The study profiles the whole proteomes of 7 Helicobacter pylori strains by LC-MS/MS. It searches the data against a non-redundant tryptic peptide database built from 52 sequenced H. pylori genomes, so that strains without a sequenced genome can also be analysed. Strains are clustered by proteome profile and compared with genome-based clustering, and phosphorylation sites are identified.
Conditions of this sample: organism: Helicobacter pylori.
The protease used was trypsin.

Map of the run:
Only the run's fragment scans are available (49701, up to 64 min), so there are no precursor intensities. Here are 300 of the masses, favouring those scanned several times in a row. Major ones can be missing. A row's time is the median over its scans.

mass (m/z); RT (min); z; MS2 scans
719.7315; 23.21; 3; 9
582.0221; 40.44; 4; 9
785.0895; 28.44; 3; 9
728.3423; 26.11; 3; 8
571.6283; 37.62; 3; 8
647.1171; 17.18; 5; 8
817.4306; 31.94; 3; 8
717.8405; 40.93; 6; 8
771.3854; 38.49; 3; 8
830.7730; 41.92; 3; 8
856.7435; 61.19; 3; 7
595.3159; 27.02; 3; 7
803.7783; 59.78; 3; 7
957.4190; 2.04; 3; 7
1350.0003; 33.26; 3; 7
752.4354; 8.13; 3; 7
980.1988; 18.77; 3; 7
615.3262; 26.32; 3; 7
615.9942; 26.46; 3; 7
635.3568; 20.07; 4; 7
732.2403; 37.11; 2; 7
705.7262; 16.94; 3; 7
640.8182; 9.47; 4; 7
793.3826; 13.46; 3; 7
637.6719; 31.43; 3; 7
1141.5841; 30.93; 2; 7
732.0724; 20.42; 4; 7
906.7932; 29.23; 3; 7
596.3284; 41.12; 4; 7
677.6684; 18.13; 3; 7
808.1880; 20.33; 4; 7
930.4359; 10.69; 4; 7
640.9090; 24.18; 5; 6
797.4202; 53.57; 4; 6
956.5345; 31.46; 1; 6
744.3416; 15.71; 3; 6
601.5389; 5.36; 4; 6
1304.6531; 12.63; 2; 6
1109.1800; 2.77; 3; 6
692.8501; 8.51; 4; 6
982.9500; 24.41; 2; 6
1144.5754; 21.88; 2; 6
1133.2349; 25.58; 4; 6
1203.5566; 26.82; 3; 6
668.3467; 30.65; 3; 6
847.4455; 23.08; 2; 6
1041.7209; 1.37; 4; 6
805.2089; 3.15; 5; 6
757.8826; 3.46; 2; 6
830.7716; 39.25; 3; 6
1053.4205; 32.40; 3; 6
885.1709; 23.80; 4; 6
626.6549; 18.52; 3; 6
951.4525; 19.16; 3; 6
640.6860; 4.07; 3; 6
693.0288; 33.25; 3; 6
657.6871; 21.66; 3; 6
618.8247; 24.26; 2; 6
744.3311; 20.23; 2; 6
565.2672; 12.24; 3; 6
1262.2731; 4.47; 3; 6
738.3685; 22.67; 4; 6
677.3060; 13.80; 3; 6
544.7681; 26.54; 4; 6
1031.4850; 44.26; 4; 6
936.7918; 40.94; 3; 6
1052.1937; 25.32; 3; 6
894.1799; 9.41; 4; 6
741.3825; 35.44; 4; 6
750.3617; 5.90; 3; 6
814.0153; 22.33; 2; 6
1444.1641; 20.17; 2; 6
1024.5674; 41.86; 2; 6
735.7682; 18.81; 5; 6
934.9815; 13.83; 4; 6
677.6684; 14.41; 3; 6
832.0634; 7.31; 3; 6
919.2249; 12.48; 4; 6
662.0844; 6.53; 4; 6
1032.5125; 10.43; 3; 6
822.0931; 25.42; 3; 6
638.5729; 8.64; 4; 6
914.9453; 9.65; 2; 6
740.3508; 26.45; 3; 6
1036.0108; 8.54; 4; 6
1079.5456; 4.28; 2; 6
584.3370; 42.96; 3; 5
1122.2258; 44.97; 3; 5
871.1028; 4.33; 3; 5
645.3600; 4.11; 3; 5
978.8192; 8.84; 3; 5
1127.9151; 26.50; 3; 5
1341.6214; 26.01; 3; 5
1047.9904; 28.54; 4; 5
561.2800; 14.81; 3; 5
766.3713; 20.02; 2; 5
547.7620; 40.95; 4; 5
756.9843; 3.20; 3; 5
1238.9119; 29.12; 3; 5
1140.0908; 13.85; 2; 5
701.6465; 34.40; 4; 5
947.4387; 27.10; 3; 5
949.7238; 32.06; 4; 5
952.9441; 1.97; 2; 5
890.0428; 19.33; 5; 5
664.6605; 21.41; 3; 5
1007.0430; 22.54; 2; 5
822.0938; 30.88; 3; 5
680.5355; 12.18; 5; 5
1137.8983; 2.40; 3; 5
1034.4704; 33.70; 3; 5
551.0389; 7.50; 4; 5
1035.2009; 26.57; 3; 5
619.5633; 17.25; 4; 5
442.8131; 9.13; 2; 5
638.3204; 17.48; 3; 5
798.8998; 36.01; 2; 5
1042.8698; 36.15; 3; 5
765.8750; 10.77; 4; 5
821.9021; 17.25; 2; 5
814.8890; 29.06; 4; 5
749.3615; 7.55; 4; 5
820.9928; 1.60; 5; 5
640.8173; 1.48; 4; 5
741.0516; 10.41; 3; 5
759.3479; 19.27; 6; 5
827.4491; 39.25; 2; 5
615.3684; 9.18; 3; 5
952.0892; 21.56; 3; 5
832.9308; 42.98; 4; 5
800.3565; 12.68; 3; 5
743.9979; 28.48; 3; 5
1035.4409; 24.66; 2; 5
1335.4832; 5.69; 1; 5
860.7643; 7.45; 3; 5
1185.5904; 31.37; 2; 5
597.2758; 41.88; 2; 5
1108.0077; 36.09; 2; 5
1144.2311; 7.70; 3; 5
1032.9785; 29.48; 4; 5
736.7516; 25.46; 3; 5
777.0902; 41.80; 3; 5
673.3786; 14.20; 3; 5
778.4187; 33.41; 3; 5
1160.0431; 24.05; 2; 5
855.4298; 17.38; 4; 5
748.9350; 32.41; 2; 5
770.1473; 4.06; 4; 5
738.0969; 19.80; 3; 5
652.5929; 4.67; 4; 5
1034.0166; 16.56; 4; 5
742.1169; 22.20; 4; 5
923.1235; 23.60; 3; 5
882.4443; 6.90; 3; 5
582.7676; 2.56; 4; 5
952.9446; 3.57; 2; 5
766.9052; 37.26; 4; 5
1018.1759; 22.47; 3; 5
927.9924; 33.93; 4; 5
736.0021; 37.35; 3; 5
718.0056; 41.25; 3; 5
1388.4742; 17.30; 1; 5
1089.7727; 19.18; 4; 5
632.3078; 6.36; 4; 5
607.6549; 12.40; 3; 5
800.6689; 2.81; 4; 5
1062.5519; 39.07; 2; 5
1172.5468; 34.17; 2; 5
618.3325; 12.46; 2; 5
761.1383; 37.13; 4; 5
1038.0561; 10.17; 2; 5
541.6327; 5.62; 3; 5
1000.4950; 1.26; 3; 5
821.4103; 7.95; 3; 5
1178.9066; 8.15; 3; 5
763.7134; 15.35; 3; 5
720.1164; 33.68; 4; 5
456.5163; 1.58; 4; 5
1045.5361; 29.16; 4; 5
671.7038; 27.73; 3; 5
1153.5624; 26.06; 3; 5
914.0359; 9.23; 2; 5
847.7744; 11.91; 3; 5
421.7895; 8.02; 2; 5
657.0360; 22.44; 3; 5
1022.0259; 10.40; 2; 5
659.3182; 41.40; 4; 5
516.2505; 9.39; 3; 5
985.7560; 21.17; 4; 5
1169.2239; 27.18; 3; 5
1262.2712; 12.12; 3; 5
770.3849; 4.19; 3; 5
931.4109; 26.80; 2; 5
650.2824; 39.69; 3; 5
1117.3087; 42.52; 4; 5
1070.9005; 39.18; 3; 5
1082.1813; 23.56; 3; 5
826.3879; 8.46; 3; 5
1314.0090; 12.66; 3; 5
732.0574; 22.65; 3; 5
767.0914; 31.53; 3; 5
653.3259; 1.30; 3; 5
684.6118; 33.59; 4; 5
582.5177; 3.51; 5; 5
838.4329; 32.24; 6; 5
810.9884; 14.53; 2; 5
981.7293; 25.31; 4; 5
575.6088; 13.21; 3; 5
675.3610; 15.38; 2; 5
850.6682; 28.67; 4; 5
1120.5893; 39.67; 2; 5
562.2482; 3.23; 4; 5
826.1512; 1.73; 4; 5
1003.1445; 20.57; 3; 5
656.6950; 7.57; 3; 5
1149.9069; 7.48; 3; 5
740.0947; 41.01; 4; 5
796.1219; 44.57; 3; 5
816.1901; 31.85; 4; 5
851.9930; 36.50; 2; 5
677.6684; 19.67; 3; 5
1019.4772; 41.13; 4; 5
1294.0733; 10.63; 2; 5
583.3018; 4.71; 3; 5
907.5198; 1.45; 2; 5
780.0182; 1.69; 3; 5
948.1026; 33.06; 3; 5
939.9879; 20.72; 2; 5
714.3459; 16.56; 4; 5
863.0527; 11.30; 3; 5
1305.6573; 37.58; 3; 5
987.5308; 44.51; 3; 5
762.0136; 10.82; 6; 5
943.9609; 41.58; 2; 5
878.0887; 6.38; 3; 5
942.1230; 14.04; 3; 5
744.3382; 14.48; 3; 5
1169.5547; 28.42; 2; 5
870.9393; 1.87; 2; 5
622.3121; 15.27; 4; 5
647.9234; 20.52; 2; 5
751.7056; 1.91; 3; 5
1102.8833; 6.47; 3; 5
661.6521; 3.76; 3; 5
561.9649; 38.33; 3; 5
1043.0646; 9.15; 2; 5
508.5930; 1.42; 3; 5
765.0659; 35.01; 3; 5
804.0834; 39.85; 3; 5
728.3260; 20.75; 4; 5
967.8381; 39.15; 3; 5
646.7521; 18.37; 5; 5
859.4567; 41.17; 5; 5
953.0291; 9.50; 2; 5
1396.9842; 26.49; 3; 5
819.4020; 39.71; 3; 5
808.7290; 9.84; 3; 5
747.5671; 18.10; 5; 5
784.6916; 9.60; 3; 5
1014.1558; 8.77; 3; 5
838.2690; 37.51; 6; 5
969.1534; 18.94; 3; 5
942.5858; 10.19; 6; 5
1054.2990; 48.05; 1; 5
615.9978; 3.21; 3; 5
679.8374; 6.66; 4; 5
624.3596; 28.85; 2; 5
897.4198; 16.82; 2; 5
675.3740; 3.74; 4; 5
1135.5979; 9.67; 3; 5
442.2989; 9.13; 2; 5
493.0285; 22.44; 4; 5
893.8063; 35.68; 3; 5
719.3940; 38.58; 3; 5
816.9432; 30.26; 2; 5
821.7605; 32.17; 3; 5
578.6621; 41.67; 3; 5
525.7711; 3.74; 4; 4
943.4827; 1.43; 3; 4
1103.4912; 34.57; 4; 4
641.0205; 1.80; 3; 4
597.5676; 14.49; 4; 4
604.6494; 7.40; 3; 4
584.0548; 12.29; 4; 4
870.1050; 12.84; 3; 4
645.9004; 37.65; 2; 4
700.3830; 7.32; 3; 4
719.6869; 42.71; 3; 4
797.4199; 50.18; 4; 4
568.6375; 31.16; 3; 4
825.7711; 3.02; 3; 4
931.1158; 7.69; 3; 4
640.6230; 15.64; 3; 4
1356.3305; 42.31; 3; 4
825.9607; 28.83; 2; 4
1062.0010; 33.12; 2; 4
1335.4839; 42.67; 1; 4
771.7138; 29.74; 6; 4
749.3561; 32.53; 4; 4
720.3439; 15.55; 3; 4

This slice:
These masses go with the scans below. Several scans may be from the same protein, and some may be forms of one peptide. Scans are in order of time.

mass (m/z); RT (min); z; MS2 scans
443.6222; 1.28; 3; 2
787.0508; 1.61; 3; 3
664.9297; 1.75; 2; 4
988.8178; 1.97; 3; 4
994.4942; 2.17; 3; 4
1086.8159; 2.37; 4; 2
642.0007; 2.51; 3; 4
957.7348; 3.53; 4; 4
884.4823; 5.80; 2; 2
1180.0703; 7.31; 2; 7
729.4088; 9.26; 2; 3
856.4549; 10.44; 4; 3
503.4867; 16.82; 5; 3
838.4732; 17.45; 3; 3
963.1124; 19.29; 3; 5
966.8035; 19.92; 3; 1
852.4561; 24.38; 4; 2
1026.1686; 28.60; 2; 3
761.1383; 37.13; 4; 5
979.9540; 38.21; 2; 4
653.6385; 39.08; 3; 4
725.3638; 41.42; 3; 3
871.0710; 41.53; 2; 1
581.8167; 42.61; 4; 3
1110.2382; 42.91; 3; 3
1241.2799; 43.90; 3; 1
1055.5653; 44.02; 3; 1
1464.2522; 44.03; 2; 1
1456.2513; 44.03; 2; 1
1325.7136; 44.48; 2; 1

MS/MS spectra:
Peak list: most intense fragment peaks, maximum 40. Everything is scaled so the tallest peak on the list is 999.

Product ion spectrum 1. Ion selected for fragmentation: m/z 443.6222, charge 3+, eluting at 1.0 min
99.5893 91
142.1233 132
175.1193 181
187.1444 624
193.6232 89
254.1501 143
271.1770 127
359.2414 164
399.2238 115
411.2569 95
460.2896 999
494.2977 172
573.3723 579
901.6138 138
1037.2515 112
Top hit: LTTITLLLTALR
Match probability: 0.90
Next best: none in contention
Protein: a variant or close relative of DUF262 domain-containing protein (EC518_04020, A0A438XPN4)
Annotation: y4 (460.29), a2 (187.14), y5 (573.37), y1 (175.12), y3 (359.24), y2-NH3 (271.18), b4-H2O (411.26)

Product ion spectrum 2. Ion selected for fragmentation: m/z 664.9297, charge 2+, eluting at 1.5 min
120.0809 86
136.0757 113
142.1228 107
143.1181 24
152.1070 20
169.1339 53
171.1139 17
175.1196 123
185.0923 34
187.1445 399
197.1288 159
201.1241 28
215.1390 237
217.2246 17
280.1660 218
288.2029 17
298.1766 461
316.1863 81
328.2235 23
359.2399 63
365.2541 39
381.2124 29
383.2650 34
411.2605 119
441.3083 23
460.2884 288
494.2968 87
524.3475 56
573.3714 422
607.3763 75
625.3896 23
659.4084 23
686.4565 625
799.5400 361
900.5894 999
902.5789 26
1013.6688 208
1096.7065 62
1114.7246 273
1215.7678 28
Same neutral mass as scan 1, at another charge and at about the same time. Shared peaks include that scan's y1, y3, y4 and y5.
Top hit: LTTITLLLTALR
Match probability: 0.99
Next best: none in contention
Protein: a variant or close relative of DUF262 domain-containing protein (EC518_04020, A0A438XPN4)
Annotation: y8 (900.59), y6 (686.46), b3-H2O (298.18), y5 (573.37), a2 (187.14), y7 (799.54), y4 (460.29), y10 (1114.72), b2 (215.14), y9 (1013.67), b2-H2O (197.13), y1 (175.12), b4-H2O (411.26), b3 (316.19), y3 (359.24), y10-H2O (1096.71), y11 (1215.77), internal ITLL (441.31), b6-H2O (625.39), internal ITL (328.22), y2 (288.20)

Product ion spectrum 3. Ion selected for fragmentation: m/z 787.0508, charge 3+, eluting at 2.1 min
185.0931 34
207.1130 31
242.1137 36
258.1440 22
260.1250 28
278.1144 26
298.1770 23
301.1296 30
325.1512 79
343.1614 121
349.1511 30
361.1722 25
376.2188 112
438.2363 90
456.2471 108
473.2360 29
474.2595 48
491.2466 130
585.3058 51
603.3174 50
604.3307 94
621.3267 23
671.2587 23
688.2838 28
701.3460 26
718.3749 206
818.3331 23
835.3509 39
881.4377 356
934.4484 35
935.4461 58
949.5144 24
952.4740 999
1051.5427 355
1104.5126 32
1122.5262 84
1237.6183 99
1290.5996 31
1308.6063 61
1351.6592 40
Top hit: SATTLFGSGWNWVAYNLDTQK
Match probability: 0.99
Next best: none in contention
Protein: a variant or close relative of Superoxide dismutase [Fe] (sodB, P43312)
Annotation: y8 (952.47), y7 (881.44), y9 (1051.54), y6 (718.37), y4 (491.25), b4-H2O (343.16), y3 (376.22), b5-H2O (456.25), y10 (1237.62), y5 (604.33), b11 (1122.53), b12 (1308.61), y8-NH3 (935.45), b6-H2O (603.32), b5 (474.26), y11 (1351.66), b3-H2O (242.11), b11-H2O (1104.51), b12-H2O (1290.60), internal WN (301.13), internal AYN (349.15), y4-H2O (473.24), b3 (260.13), y6-NH3 (701.35), internal YN (278.11), b4 (361.17), b6 (621.33), y2-NH3 (258.14)

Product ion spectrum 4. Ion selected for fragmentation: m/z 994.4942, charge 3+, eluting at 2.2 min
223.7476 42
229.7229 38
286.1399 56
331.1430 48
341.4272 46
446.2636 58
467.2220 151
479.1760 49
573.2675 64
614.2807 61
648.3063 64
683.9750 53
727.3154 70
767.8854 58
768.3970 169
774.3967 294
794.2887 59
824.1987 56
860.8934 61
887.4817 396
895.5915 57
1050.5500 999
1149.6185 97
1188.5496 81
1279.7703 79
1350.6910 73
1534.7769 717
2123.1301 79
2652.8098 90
Top hit: TTTFYM[+15.9949]IC[+57.0215]GLLEPSGGSVYLNDVDLAK as its M+1 isotope
Match probability: 0.90
Next best: none in contention
Protein: LPS export ABC transporter ATP-binding protein (lptB, A0A086RTQ6)
Annotation: y9 (1050.55), y15 (1534.78), y8 (887.48), y7 (774.40), y10 (1149.62), y13 (1350.69), b5 (614.28), y15^2 (767.89), y4 (446.26), b3-H2O (286.14), internal IC[+57.0215]G (331.14)

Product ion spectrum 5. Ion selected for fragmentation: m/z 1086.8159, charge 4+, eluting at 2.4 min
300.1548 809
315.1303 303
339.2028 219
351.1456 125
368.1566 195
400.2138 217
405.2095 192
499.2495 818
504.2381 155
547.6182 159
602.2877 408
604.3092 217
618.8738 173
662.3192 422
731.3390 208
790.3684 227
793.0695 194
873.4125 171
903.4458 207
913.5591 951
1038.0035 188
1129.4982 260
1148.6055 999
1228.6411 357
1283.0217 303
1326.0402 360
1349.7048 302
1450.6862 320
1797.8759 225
Top hit: ADIAGAYQIINQQLLLNEFSHLTYANREEDLGLEGLRR
Match probability: 0.60
Next best: none in contention
Protein: DUF2156 domain-containing protein (EGM89_03175, A0AB74KM29), if the peptide is right
Annotation: y8 (913.56), b6 (499.25), b3 (300.15), b7 (662.32), b8 (790.37), b9 (903.45), internal YQI (405.21)

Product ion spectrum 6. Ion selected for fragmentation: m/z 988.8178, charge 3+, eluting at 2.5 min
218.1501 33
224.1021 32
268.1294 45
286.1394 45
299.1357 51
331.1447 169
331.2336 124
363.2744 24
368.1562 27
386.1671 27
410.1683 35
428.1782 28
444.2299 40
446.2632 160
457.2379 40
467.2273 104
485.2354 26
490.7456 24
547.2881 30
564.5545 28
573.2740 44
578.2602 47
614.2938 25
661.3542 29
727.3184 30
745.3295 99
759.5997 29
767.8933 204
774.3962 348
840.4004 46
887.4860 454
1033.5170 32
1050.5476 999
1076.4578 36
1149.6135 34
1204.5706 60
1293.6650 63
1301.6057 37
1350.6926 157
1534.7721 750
Top hit: TTTFYMIC[+57.0215]GLLEPSGGSVYLNDVDLAK
Match probability: 0.99
Next best: none in contention
Protein: LPS export ABC transporter ATP-binding protein (lptB, A0A086RTQ6)
Annotation: y9 (1050.55), y15 (1534.77), y8 (887.49), y7 (774.40), y15^2 (767.89), internal IC[+57.0215]G (331.14), y4 (446.26), y13 (1350.69), y3 (331.23), b6 (745.33), y12 (1293.67), internal PSGG (299.14), b7-H2O (840.40), b3-H2O (286.14), internal IC[+57.0215]GL (444.23), y10 (1149.61), y2 (218.15), y9-NH3 (1033.52), b6-H2O (727.32), internal PSGGS (386.17), internal PSGGSV (485.24)

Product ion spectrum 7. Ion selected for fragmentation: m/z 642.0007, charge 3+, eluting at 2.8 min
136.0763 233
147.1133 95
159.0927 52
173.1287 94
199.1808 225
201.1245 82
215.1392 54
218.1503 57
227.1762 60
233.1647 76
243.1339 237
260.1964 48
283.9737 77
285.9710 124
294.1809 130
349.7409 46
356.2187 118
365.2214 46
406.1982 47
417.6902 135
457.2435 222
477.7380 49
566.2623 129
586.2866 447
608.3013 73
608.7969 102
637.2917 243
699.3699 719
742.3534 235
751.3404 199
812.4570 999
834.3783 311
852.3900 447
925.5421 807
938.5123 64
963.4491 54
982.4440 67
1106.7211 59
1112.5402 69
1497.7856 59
Top hit: EDHALANTFLLLEYFK
Match probability: 0.99
Next best: none in contention
Protein: Thiamine diphosphokinase (thi80, A0A238GWP6)
Annotation: y6 (812.46), y7 (925.54), y5 (699.37), b8 (852.39), y4 (586.29), b8-H2O (834.38), b6 (637.29), internal LE (243.13), Imm-Y (136.08), internal LL-CO (199.18), y3 (457.24), b7 (751.34), b8-H2O^2 (417.69), y2 (294.18), b5 (566.26), internal LLE (356.22), y1 (147.11), b10 (1112.54), b9-NH3 (982.44), internal LL (227.18), internal LE-CO (215.14), internal LEY (406.20)

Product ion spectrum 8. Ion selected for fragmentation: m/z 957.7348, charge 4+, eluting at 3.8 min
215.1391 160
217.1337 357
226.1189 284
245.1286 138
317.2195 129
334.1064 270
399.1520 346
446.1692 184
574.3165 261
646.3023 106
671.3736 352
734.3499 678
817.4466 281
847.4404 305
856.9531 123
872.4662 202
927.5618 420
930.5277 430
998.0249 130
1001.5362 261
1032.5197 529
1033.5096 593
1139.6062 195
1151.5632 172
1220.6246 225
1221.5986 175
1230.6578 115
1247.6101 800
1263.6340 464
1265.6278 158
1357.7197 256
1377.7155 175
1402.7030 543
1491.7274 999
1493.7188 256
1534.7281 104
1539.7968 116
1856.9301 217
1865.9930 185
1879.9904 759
Top hit: TLNPQIAQVFISHEEGSFTPVMNGGGGQFITFYIK
Match probability: 0.60
Next best: none in contention
Protein: SurA protein (F7218_06680, A0A7K1P1R7) (or a close relative), if the peptide is right
Annotation: y19^2 (1032.52), y5 (671.37), b2 (215.14), y11 (1230.66)
Likely interfering peptide: LPSVSFSVISMDLPFSQGQIC[+57.0215]GAEGIK, charge 3, m/z 956.49; its peaks: y3 (317.22), y6 (574.32), y7 (734.35), b8 (817.45), b9 (930.53), y12 (1247.61), b12 (1263.63), y14 (1491.73)

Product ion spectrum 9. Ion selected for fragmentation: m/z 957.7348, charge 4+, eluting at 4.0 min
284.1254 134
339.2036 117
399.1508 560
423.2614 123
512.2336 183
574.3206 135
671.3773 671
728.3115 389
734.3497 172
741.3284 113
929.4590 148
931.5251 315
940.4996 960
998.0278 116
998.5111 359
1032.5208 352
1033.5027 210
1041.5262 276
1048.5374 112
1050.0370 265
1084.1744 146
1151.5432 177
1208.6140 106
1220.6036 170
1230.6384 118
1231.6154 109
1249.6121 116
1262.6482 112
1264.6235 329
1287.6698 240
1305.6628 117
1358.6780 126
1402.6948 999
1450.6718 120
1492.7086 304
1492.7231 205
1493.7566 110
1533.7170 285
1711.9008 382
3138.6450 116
Top hit: TLNPQIAQVFISHEEGSFTPVMNGGGGQFITFYIK
Match probability: 0.60
Next best: none in contention
Protein: SurA protein (F7218_06680, A0A7K1P1R7) (or a close relative), if the peptide is right
Annotation: y5 (671.38), y19^2 (1032.52), y7 (931.53), b19-H2O^2 (1041.53), y12 (1287.67), y25^2 (1358.68), y3 (423.26), y11 (1230.64), internal PQI (339.20), y23-H2O^2 (1249.61)

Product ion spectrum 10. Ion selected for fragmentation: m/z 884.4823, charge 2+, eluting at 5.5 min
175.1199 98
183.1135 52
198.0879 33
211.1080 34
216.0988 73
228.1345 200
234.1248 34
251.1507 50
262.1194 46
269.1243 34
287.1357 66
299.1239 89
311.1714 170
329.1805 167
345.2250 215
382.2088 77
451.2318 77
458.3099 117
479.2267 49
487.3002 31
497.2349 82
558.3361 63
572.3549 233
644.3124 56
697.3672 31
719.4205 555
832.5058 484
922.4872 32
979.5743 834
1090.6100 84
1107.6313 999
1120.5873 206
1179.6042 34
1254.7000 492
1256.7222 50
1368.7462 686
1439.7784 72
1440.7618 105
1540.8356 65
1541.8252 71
Top hit: INTANFQFLFNLGLR
Match probability: 0.99
Next best: none in contention
Protein: Adhesin-binding fucosylated histo-blood group antigen (babB, Q7WV77)
Annotation: y9 (1107.63), y8 (979.57), y11 (1368.75), y6 (719.42), y10 (1254.70), y7 (832.51), y5 (572.35), y3 (345.23), b2 (228.13), b3-H2O (311.17), b3 (329.18), y4 (458.31), y1 (175.12), y9-NH3 (1090.61), b5-NH3 (497.23), b4-H2O (382.21), internal NT (216.10), y12 (1439.78), internal NTA (287.14), y13 (1540.84), internal NF (262.12), internal NF-CO (234.12), internal NTA-H2O (269.12), b2-NH3 (211.11), internal NT-H2O (198.09)

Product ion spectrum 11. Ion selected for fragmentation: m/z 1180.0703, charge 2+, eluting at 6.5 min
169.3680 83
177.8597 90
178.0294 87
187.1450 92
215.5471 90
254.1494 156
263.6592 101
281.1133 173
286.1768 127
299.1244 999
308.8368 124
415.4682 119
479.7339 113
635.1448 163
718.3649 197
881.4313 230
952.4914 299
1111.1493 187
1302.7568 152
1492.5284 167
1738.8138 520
Same neutral mass as scan 3, in a different charge state, but 4 min later. The peaks in common include scan 3's y6, y7 and y8.
Top hit: SATTLFGSGWNWVAYNLDTQK
Match probability: 0.60
Next best: none in contention
Protein: a variant or close relative of Superoxide dismutase [Fe] (sodB, P43312), if the peptide is right
Annotation: y15 (1738.81), y8 (952.49), y7 (881.43), y6 (718.36)

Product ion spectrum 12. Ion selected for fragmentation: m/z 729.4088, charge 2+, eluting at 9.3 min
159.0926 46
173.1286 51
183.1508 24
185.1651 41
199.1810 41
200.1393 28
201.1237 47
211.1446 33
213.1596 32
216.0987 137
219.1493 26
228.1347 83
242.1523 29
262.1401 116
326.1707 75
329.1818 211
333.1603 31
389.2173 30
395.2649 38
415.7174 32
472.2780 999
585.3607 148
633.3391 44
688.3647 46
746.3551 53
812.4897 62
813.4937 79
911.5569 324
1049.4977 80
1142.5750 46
Top hit: SIVTAIDQAERVR
Match probability: 0.25
Next best: none in contention
Protein: Uncharacterized protein (AA977_00165, A0A1A9HCG4), if the peptide is right
Annotation: b5 (472.28), b6 (585.36), a2 (173.13), b2 (201.12), b12-H2O^2 (633.34), internal IV-CO (185.17), internal IV (213.16)

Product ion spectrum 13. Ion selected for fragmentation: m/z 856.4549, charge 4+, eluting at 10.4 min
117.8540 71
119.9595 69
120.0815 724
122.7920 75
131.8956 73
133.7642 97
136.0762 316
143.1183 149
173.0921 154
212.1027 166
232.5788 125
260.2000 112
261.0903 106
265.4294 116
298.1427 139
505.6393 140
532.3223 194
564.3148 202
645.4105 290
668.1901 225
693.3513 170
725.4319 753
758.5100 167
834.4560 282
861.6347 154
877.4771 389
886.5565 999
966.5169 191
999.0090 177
Top hit: APHLLLLAGIQGDEPGGFNAANLFLM[+15.9949]HYSVLK
Match probability: 0.60
Next best: none in contention
Protein: Purine-nucleoside phosphorylase (HGK51_01895, A0ABD7CBY2), if the peptide is right
Annotation: b9 (886.56), Imm-F (120.08), Imm-Y (136.08), b6 (645.41), b5 (532.32), internal PGG (212.10), y2 (260.20)

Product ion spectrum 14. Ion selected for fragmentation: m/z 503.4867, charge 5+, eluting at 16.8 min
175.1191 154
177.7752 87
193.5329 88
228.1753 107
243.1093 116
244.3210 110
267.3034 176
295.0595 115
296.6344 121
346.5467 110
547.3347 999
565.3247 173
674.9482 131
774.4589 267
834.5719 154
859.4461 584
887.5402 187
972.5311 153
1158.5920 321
Top hit: VFYHLQAIEGLLNQLNIPFKR
Match probability: 0.90
Next best: none in contention
Protein: Purine-nucleoside phosphorylase (HGK51_01895, A0ABD7CBY2)
Annotation: y4 (547.33), b7 (859.45), b10 (1158.59), y6 (774.46), y7 (887.54), y9^2 (565.32), y1 (175.12), b8 (972.53), internal NQ (243.11)

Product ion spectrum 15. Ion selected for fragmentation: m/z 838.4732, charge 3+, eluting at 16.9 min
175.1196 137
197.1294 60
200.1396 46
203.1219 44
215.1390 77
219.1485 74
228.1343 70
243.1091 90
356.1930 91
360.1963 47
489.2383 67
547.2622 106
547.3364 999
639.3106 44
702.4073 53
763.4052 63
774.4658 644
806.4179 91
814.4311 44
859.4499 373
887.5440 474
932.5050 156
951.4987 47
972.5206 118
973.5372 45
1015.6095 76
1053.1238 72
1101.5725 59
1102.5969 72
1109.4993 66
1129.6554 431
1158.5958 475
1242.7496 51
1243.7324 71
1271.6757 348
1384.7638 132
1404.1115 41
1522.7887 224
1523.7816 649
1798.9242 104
Same neutral mass as scan 14, at another charge and at about the same time. Recurring here: scan 14's b7, b8, b10, y1, y4, y6 and y7.
Top hit: VFYHLQAIEGLLNQLNIPFKR
Match probability: 0.99
Next best: none in contention
Protein: Purine-nucleoside phosphorylase (HGK51_01895, A0ABD7CBY2)
Annotation: y4 (547.34), y6 (774.47), b10 (1158.60), y7 (887.54), y9 (1129.66), b7 (859.45), b11 (1271.68), y1 (175.12), b12 (1384.76), b8 (972.52), b4 (547.26), internal LNQ (356.19), internal NQ (243.11), y8 (1015.61), a2 (219.15), internal LN (228.13), b9 (1101.57), y10 (1242.75), internal LN-CO (200.14)

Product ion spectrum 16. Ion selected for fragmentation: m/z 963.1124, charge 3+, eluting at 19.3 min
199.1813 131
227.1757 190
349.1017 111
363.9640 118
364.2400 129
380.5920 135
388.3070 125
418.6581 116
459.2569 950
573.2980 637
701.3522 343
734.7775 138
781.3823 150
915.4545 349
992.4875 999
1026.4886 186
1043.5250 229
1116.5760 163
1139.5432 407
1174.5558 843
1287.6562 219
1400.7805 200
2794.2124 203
Top hit: no reliable match

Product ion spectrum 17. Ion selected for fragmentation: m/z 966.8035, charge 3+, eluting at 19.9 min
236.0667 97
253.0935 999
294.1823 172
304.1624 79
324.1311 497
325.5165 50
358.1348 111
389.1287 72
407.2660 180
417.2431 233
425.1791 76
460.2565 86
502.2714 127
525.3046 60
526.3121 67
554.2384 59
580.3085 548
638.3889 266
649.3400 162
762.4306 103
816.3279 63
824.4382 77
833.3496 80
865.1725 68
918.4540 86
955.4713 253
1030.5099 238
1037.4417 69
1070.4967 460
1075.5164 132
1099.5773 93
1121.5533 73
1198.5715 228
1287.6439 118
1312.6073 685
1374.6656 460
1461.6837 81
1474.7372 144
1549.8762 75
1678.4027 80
Top hit: LPSNLLFENATSDAINQDMMLYIER
Match probability: 0.50
Next best: LPSNLLFENATSDAINQDMMLYLER 0.50
Protein: Flagellar motor protein (motB, A0A3G5AMR5)
Annotation (best match): y10 (1312.61), y4 (580.31), y8 (1070.50), b6 (638.39), y7 (955.47), y3 (417.24), y9 (1198.57), b12 (1287.64), internal NQD (358.13), b10 (1099.58), y2 (304.16), y6 (824.44), b5 (525.30)

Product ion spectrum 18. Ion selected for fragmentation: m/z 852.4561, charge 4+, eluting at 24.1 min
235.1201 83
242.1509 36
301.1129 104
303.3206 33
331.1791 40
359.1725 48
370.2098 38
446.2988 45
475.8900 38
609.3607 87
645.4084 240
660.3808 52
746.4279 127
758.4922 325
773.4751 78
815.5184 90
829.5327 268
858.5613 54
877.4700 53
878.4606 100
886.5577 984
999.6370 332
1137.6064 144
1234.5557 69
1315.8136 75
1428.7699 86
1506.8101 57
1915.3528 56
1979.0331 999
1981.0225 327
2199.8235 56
Top hit: APHLLLLAGIQGDEPGGFNAANLFLMHYSVLK
Match probability: 0.90
Next best: none in contention
Protein: Purine-nucleoside phosphorylase (HGK51_01895, A0ABD7CBY2)
Annotation: y18 (1979.03), b9 (886.56), b10 (999.64), b7 (758.49), b8 (829.53), b6 (645.41), y9 (1137.61), y6 (746.43), internal QGD (301.11), y5 (609.36), b14 (1428.77), internal PH (235.12), y13 (1506.81), a9 (858.56), y7 (877.47), internal PGGF (359.17), y4 (446.30), internal AGIQ (370.21), internal IQ (242.15)

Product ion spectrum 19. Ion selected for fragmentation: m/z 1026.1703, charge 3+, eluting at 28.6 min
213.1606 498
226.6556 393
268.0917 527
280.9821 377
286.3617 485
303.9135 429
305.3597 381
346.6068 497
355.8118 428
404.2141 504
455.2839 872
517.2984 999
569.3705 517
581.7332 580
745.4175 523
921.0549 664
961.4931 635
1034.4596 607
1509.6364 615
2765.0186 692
Top hit: unidentified

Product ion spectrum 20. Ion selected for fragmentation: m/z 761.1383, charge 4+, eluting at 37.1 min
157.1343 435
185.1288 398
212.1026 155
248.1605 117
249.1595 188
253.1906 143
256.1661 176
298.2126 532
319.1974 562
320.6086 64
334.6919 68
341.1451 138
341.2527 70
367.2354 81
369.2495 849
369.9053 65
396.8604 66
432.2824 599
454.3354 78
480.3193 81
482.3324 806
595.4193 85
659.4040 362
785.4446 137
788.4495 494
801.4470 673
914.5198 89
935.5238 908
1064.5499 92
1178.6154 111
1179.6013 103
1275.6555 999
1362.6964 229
Top hit: none found
Some peaks fit a peptide that may have been co-isolated: IALAILSSFSPNEFENIIATK, charge 3, m/z 760.08; its peaks: b2 (185.13), y2 (248.16), b3 (298.21), y3 (319.20), b4 (369.25), y4 (432.28), b5 (482.33), b6 (595.42), y6 (659.40), y7 (788.45), y8 (935.52), y11 (1275.66), y12 (1362.70)

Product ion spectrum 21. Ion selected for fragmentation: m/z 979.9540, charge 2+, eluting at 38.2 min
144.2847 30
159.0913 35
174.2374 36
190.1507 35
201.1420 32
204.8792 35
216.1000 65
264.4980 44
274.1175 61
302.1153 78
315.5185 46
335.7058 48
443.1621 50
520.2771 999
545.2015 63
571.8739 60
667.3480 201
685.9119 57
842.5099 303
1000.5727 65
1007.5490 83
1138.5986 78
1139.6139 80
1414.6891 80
Top hit: DWNEFEMGAVLFPFEK
Match probability: 0.90
Next best: none in contention
Protein: 4Fe-4S binding protein (HG562_05380, A0AAE7TRJ9)
Annotation: y4 (520.28), y5 (667.35), y9 (1007.55), y12 (1414.69), y10 (1138.60), b2 (302.12), b4 (545.20), a2 (274.12), Imm-W (159.09)

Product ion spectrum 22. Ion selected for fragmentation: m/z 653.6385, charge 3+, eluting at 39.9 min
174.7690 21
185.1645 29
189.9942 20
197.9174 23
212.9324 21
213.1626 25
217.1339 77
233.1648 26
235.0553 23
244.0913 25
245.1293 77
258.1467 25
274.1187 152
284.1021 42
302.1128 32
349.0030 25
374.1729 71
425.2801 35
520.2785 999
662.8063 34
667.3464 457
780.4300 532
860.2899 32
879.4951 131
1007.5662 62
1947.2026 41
Same neutral mass as scan 21, at another charge, but 2 min later. Recurring here: scan 21's b2, y4, y5 and y9.
Top hit: DWNEFEMGAVLFPFEK
Match probability: 0.90
Next best: none in contention
Protein: 4Fe-4S binding protein (HG562_05380, A0AAE7TRJ9)
Annotation: y4 (520.28), y6 (780.43), y5 (667.35), a2 (274.12), y7 (879.50), internal FP (245.13), internal FP-CO (217.13), internal PFE (374.17), y9 (1007.57), b2-H2O (284.10), b2 (302.11), internal NE (244.09), y2-H2O (258.15)

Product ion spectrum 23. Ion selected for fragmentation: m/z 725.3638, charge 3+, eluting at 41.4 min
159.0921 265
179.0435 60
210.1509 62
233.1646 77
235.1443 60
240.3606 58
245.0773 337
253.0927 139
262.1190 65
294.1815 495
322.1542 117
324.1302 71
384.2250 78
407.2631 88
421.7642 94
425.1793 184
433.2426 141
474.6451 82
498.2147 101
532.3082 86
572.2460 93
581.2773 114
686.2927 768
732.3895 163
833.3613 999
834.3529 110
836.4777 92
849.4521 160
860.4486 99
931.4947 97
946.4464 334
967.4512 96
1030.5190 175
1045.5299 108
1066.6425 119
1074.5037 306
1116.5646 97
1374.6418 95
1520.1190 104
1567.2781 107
Top hit: DEISAIQGMIANAQEAVAQSK
Match probability: 0.90
Next best: none in contention
Protein: a variant or close relative of Adhesin-binding fucosylated histo-blood group antigen (babB, Q7WV77)
Annotation: b2 (245.08), y7 (732.39), y4 (433.24), y10 (1045.53), y8 (860.45), y11 (1116.56), y9 (931.49), y5 (532.31)

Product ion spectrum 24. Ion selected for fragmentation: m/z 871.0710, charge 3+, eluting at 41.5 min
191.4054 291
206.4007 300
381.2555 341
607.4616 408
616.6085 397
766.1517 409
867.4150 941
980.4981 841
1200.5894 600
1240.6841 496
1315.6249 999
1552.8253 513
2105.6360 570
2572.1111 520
Top hit: HYQSFSYGVNLDGYIDYEEALK
Match probability: 0.60
Next best: none in contention
Protein: Serine hydroxymethyltransferase (glyA, P56089), if the peptide is right
Annotation: y11 (1315.62), y7 (867.42), y8 (980.50), y10 (1200.59)

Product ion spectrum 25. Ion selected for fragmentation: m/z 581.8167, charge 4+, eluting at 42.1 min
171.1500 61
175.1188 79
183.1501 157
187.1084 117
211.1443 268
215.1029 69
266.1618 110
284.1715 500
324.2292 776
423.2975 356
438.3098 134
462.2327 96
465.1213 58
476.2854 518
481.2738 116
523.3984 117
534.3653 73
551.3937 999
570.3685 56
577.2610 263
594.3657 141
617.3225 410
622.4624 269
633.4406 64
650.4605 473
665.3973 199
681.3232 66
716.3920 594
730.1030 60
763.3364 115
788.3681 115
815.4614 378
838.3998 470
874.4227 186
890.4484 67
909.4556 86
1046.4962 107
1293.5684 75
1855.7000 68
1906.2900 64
Top hit: KVPLLVVDVWEHAYYIDHK
Match probability: 0.99
Next best: none in contention
Protein: Superoxide dismutase [Fe] (sodB, P43312)
Annotation: b5 (551.39), internal PLL (324.23), y2 (284.17), b6 (650.46), y6 (838.40), internal VPLL (423.30), b2-NH3 (211.14), b4 (438.31), a5 (523.40), y12^2 (788.37), y2-H2O (266.16), y8 (1046.50), y7 (909.46), b5-NH3 (534.37), y10^2 (681.32), b6-NH3 (633.44)

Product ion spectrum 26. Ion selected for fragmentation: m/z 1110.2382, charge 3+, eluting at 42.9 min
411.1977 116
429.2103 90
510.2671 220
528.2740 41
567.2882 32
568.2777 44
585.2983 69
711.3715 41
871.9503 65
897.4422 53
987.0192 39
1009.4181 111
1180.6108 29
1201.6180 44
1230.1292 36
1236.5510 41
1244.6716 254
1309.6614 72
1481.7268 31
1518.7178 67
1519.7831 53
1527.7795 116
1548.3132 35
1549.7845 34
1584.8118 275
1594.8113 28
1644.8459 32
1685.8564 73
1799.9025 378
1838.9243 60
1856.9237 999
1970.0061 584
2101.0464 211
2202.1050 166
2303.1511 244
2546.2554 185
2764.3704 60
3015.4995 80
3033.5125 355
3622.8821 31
Top hit: no reliable match

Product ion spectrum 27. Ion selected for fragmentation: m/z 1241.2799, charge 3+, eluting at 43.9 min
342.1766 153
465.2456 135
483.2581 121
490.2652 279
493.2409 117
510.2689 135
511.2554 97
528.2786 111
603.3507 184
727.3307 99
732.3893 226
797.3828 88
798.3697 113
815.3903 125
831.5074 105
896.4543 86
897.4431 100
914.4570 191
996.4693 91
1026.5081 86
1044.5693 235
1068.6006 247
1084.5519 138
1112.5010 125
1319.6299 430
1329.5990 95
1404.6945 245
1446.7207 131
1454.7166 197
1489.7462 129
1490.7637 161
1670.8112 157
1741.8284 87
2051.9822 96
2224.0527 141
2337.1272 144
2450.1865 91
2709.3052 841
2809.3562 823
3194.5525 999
Top hit: LGGNSVSEAVVAGMIIGDYFASHC[+57.0215]LEAQIEINTQK
Match probability: 0.99
Next best: none in contention
Protein: a variant or close relative of Fumarate reductase flavoprotein subunit (frdA, Q9ZMP0)
Annotation: y29 (3194.55), y24 (2709.31), y23^2 (1319.63), y4 (490.27), y25^2 (1404.69), y9 (1044.57), y6 (732.39), b10 (914.46), y5 (603.35), b18 (1670.81), b4 (342.18), y20 (2337.13), y19 (2224.05), b12 (1084.55), b6-H2O (510.27), y12 (1446.72), y27^2 (1489.75), y19^2 (1112.50), b9 (815.39), b9-NH3 (798.37), b6 (528.28), b10-NH3 (897.44), b8-NH3 (727.33), b6-NH3 (511.26), b21 (2051.98), y21 (2450.19), b9-H2O (797.38), y15 (1741.83), y17^2 (1026.51), b10-H2O (896.45)

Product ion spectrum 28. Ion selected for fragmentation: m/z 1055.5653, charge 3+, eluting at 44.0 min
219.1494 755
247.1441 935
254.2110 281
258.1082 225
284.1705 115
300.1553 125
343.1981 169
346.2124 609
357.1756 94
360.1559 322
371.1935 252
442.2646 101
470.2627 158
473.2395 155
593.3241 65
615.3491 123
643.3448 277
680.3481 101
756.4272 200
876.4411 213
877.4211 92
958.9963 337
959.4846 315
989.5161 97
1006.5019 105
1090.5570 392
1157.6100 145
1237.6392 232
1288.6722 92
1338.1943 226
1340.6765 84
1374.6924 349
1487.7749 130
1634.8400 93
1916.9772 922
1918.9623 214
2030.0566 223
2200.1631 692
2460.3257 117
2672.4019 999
Top hit: VFVFPDFLGLLPNAFLHFTLGAQNAYPR
Match probability: 0.99
Next best: none in contention
Protein: a variant or close relative of Triosephosphate isomerase (tpiA, A0A7K1NY68)
Annotation: y24 (2672.40), b2 (247.14), y17 (1916.98), a2 (219.15), y20 (2200.16), b3 (346.21), y10 (1090.56), y12 (1374.69), y17^2 (959.00), internal FPD (360.16), internal PDFLGL (643.34), y11 (1237.64), y18 (2030.06), y8 (876.44), internal TLGA (343.20), internal PDFL (473.24), y13 (1487.77), y22 (2460.33), internal PNAFLH (680.35), y9 (989.52), y14 (1634.84)

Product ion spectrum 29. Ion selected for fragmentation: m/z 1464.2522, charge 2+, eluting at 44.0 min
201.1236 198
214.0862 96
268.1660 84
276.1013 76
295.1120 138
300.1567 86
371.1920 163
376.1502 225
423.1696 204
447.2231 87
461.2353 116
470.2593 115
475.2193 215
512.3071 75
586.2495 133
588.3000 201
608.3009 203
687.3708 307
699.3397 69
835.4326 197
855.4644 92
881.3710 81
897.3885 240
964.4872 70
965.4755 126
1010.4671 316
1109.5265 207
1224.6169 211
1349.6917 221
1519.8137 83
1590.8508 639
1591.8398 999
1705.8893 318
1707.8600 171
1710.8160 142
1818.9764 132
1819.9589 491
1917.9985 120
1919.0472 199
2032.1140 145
Top hit: FM[+15.9949]QPDYVLVIDPGLVFIENIFANEK
Match probability: 0.99
Next best: none in contention
Protein: Pyruvate ferredoxin oxidoreductase (porC, A0A0L0R1W8)
Annotation: y14 (1590.85), y15 (1705.89), b8 (1010.47), internal PDYVLV (687.37), b7 (897.39), internal PDY (376.15), internal PDYV (475.22), y10 (1224.62), b9 (1109.53), b3 (423.17), y5 (608.30), internal PDYVL (588.30), y7 (835.43), b2 (295.11), y16 (1818.98), y17 (1918.00), y4 (461.24), internal IENI (470.26), internal PGL (268.17), y8 (964.49)

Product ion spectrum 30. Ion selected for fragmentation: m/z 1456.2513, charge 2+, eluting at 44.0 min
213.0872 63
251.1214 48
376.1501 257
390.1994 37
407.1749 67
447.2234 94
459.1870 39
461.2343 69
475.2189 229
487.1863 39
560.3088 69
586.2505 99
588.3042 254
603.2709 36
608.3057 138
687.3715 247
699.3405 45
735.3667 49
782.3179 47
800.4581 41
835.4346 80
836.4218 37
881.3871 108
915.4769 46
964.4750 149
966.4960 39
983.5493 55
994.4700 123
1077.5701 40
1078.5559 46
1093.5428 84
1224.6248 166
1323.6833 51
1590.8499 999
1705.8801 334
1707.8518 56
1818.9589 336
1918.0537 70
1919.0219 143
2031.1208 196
Against scan 29, the neutral mass is about 16.00 Da lighter. Recurring here: that scan's y4, y5, y7, y8, y10, y14, y15 and y16. Shifted by that mass: scan 29's b3 to 407.17, b7 to 881.39, b8 to 994.47, b9 to 1093.54.
Top hit: FMQPDYVLVIDPGLVFIENIFANEK
Match probability: 0.99
Next best: none in contention
Protein: Pyruvate ferredoxin oxidoreductase (porC, A0A0L0R1W8)
Annotation: y14 (1590.85), y16 (1818.96), y15 (1705.88), internal PDY (376.15), internal PDYVL (588.30), internal PDYVLV (687.37), internal PDYV (475.22), y18 (2031.12), y10 (1224.62), y8 (964.48), y5 (608.31), b8 (994.47), b7 (881.39), b9 (1093.54), y7 (835.43), y17 (1918.05), y4 (461.23), b3 (407.17), internal PD (213.09), y11 (1323.68), a2 (251.12), b6 (782.32), y9 (1077.57), y3 (390.20)

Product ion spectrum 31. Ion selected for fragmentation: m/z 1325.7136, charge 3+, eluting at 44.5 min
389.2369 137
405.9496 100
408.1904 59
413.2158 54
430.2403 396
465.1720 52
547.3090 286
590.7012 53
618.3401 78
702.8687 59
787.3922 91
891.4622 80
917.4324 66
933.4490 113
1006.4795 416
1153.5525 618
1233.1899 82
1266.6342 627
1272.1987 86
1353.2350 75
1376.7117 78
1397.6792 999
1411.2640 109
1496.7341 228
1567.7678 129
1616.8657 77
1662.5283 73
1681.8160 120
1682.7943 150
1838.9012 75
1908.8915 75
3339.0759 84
Top hit: not identified

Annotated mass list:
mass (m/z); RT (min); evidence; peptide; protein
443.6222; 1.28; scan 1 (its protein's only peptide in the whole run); LTTITLLLTALR; a variant or close relative of DUF262 domain-containing protein (A0A438XPN4) (rests on one peptide)
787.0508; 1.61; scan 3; SATTLFGSGWNWVAYNLDTQK; a variant or close relative of sodB
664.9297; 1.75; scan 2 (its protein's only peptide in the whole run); LTTITLLLTALR; a variant or close relative of DUF262 domain-containing protein (A0A438XPN4) (rests on one peptide)
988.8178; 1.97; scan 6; TTTFYMIC[+57.0215]GLLEPSGGSVYLNDVDLAK; lptB
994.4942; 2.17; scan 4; TTTFYM[+15.9949]IC[+57.0215]GLLEPSGGSVYLNDVDLAK as its M+1 isotope; lptB
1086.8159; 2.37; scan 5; ADIAGAYQIINQQLLLNEFSHLTYANREEDLGLEGLRR (uncertain); DUF2156 domain-containing protein (A0AB74KM29), if the peptide is right
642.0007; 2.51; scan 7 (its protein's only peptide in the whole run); EDHALANTFLLLEYFK; thi80 (rests on one peptide)
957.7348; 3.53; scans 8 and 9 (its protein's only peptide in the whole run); TLNPQIAQVFISHEEGSFTPVMNGGGGQFITFYIK (uncertain); SurA protein (A0A7K1P1R7) (or a close relative), if the peptide is right (rests on one peptide)
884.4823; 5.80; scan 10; INTANFQFLFNLGLR; babB
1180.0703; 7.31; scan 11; SATTLFGSGWNWVAYNLDTQK (uncertain); a variant or close relative of sodB, if the peptide is right
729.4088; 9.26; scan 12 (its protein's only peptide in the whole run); SIVTAIDQAERVR (only a guess); Uncharacterized protein (A0A1A9HCG4), if the peptide is right (rests on one peptide)
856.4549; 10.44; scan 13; APHLLLLAGIQGDEPGGFNAANLFLM[+15.9949]HYSVLK (uncertain); Purine-nucleoside phosphorylase (A0ABD7CBY2), if the peptide is right
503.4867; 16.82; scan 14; VFYHLQAIEGLLNQLNIPFKR; Purine-nucleoside phosphorylase (A0ABD7CBY2)
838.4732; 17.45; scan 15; VFYHLQAIEGLLNQLNIPFKR; Purine-nucleoside phosphorylase (A0ABD7CBY2)
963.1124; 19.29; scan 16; no label; -
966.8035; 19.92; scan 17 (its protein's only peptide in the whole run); LPSNLLFENATSDAINQDMMLYIER (I or L uncertain); motB (rests on one peptide)
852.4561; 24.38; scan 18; APHLLLLAGIQGDEPGGFNAANLFLMHYSVLK; Purine-nucleoside phosphorylase (A0ABD7CBY2)
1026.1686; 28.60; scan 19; no label; -
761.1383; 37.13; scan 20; no label; -
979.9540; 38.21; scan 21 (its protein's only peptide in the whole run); DWNEFEMGAVLFPFEK; 4Fe-4S binding protein (A0AAE7TRJ9) (rests on one peptide)
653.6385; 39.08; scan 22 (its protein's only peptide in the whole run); DWNEFEMGAVLFPFEK; 4Fe-4S binding protein (A0AAE7TRJ9) (rests on one peptide)
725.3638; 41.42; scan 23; DEISAIQGMIANAQEAVAQSK; a variant or close relative of babB
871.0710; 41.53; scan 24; HYQSFSYGVNLDGYIDYEEALK (uncertain); glyA, if the peptide is right
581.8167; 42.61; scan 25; KVPLLVVDVWEHAYYIDHK; sodB
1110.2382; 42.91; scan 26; no label; -
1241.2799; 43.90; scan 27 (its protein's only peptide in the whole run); LGGNSVSEAVVAGMIIGDYFASHC[+57.0215]LEAQIEINTQK; a variant or close relative of frdA (rests on one peptide)
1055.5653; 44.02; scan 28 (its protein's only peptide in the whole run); VFVFPDFLGLLPNAFLHFTLGAQNAYPR; a variant or close relative of tpiA (rests on one peptide)
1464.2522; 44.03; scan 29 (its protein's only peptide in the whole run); FM[+15.9949]QPDYVLVIDPGLVFIENIFANEK; porC (rests on one peptide)
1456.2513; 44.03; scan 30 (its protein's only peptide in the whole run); FMQPDYVLVIDPGLVFIENIFANEK; porC (rests on one peptide)
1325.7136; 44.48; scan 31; no label; -

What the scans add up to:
- Scans 3 and 25: 2 peptides of Superoxide dismutase [Fe] (sodB, P43312) or of its close relatives. Scan 11 may belong here too.
- Scans 10 and 23: 2 peptides of Adhesin-binding fucosylated histo-blood group antigen (babB, Q7WV77) or of its close relatives.
- Scans 14, 15 and 18: 2 peptides of Purine-nucleoside phosphorylase (HGK51_01895, A0ABD7CBY2). These scans cover residues 36-67 and 233-253 of its 438 residues. Scan 13 may belong here too.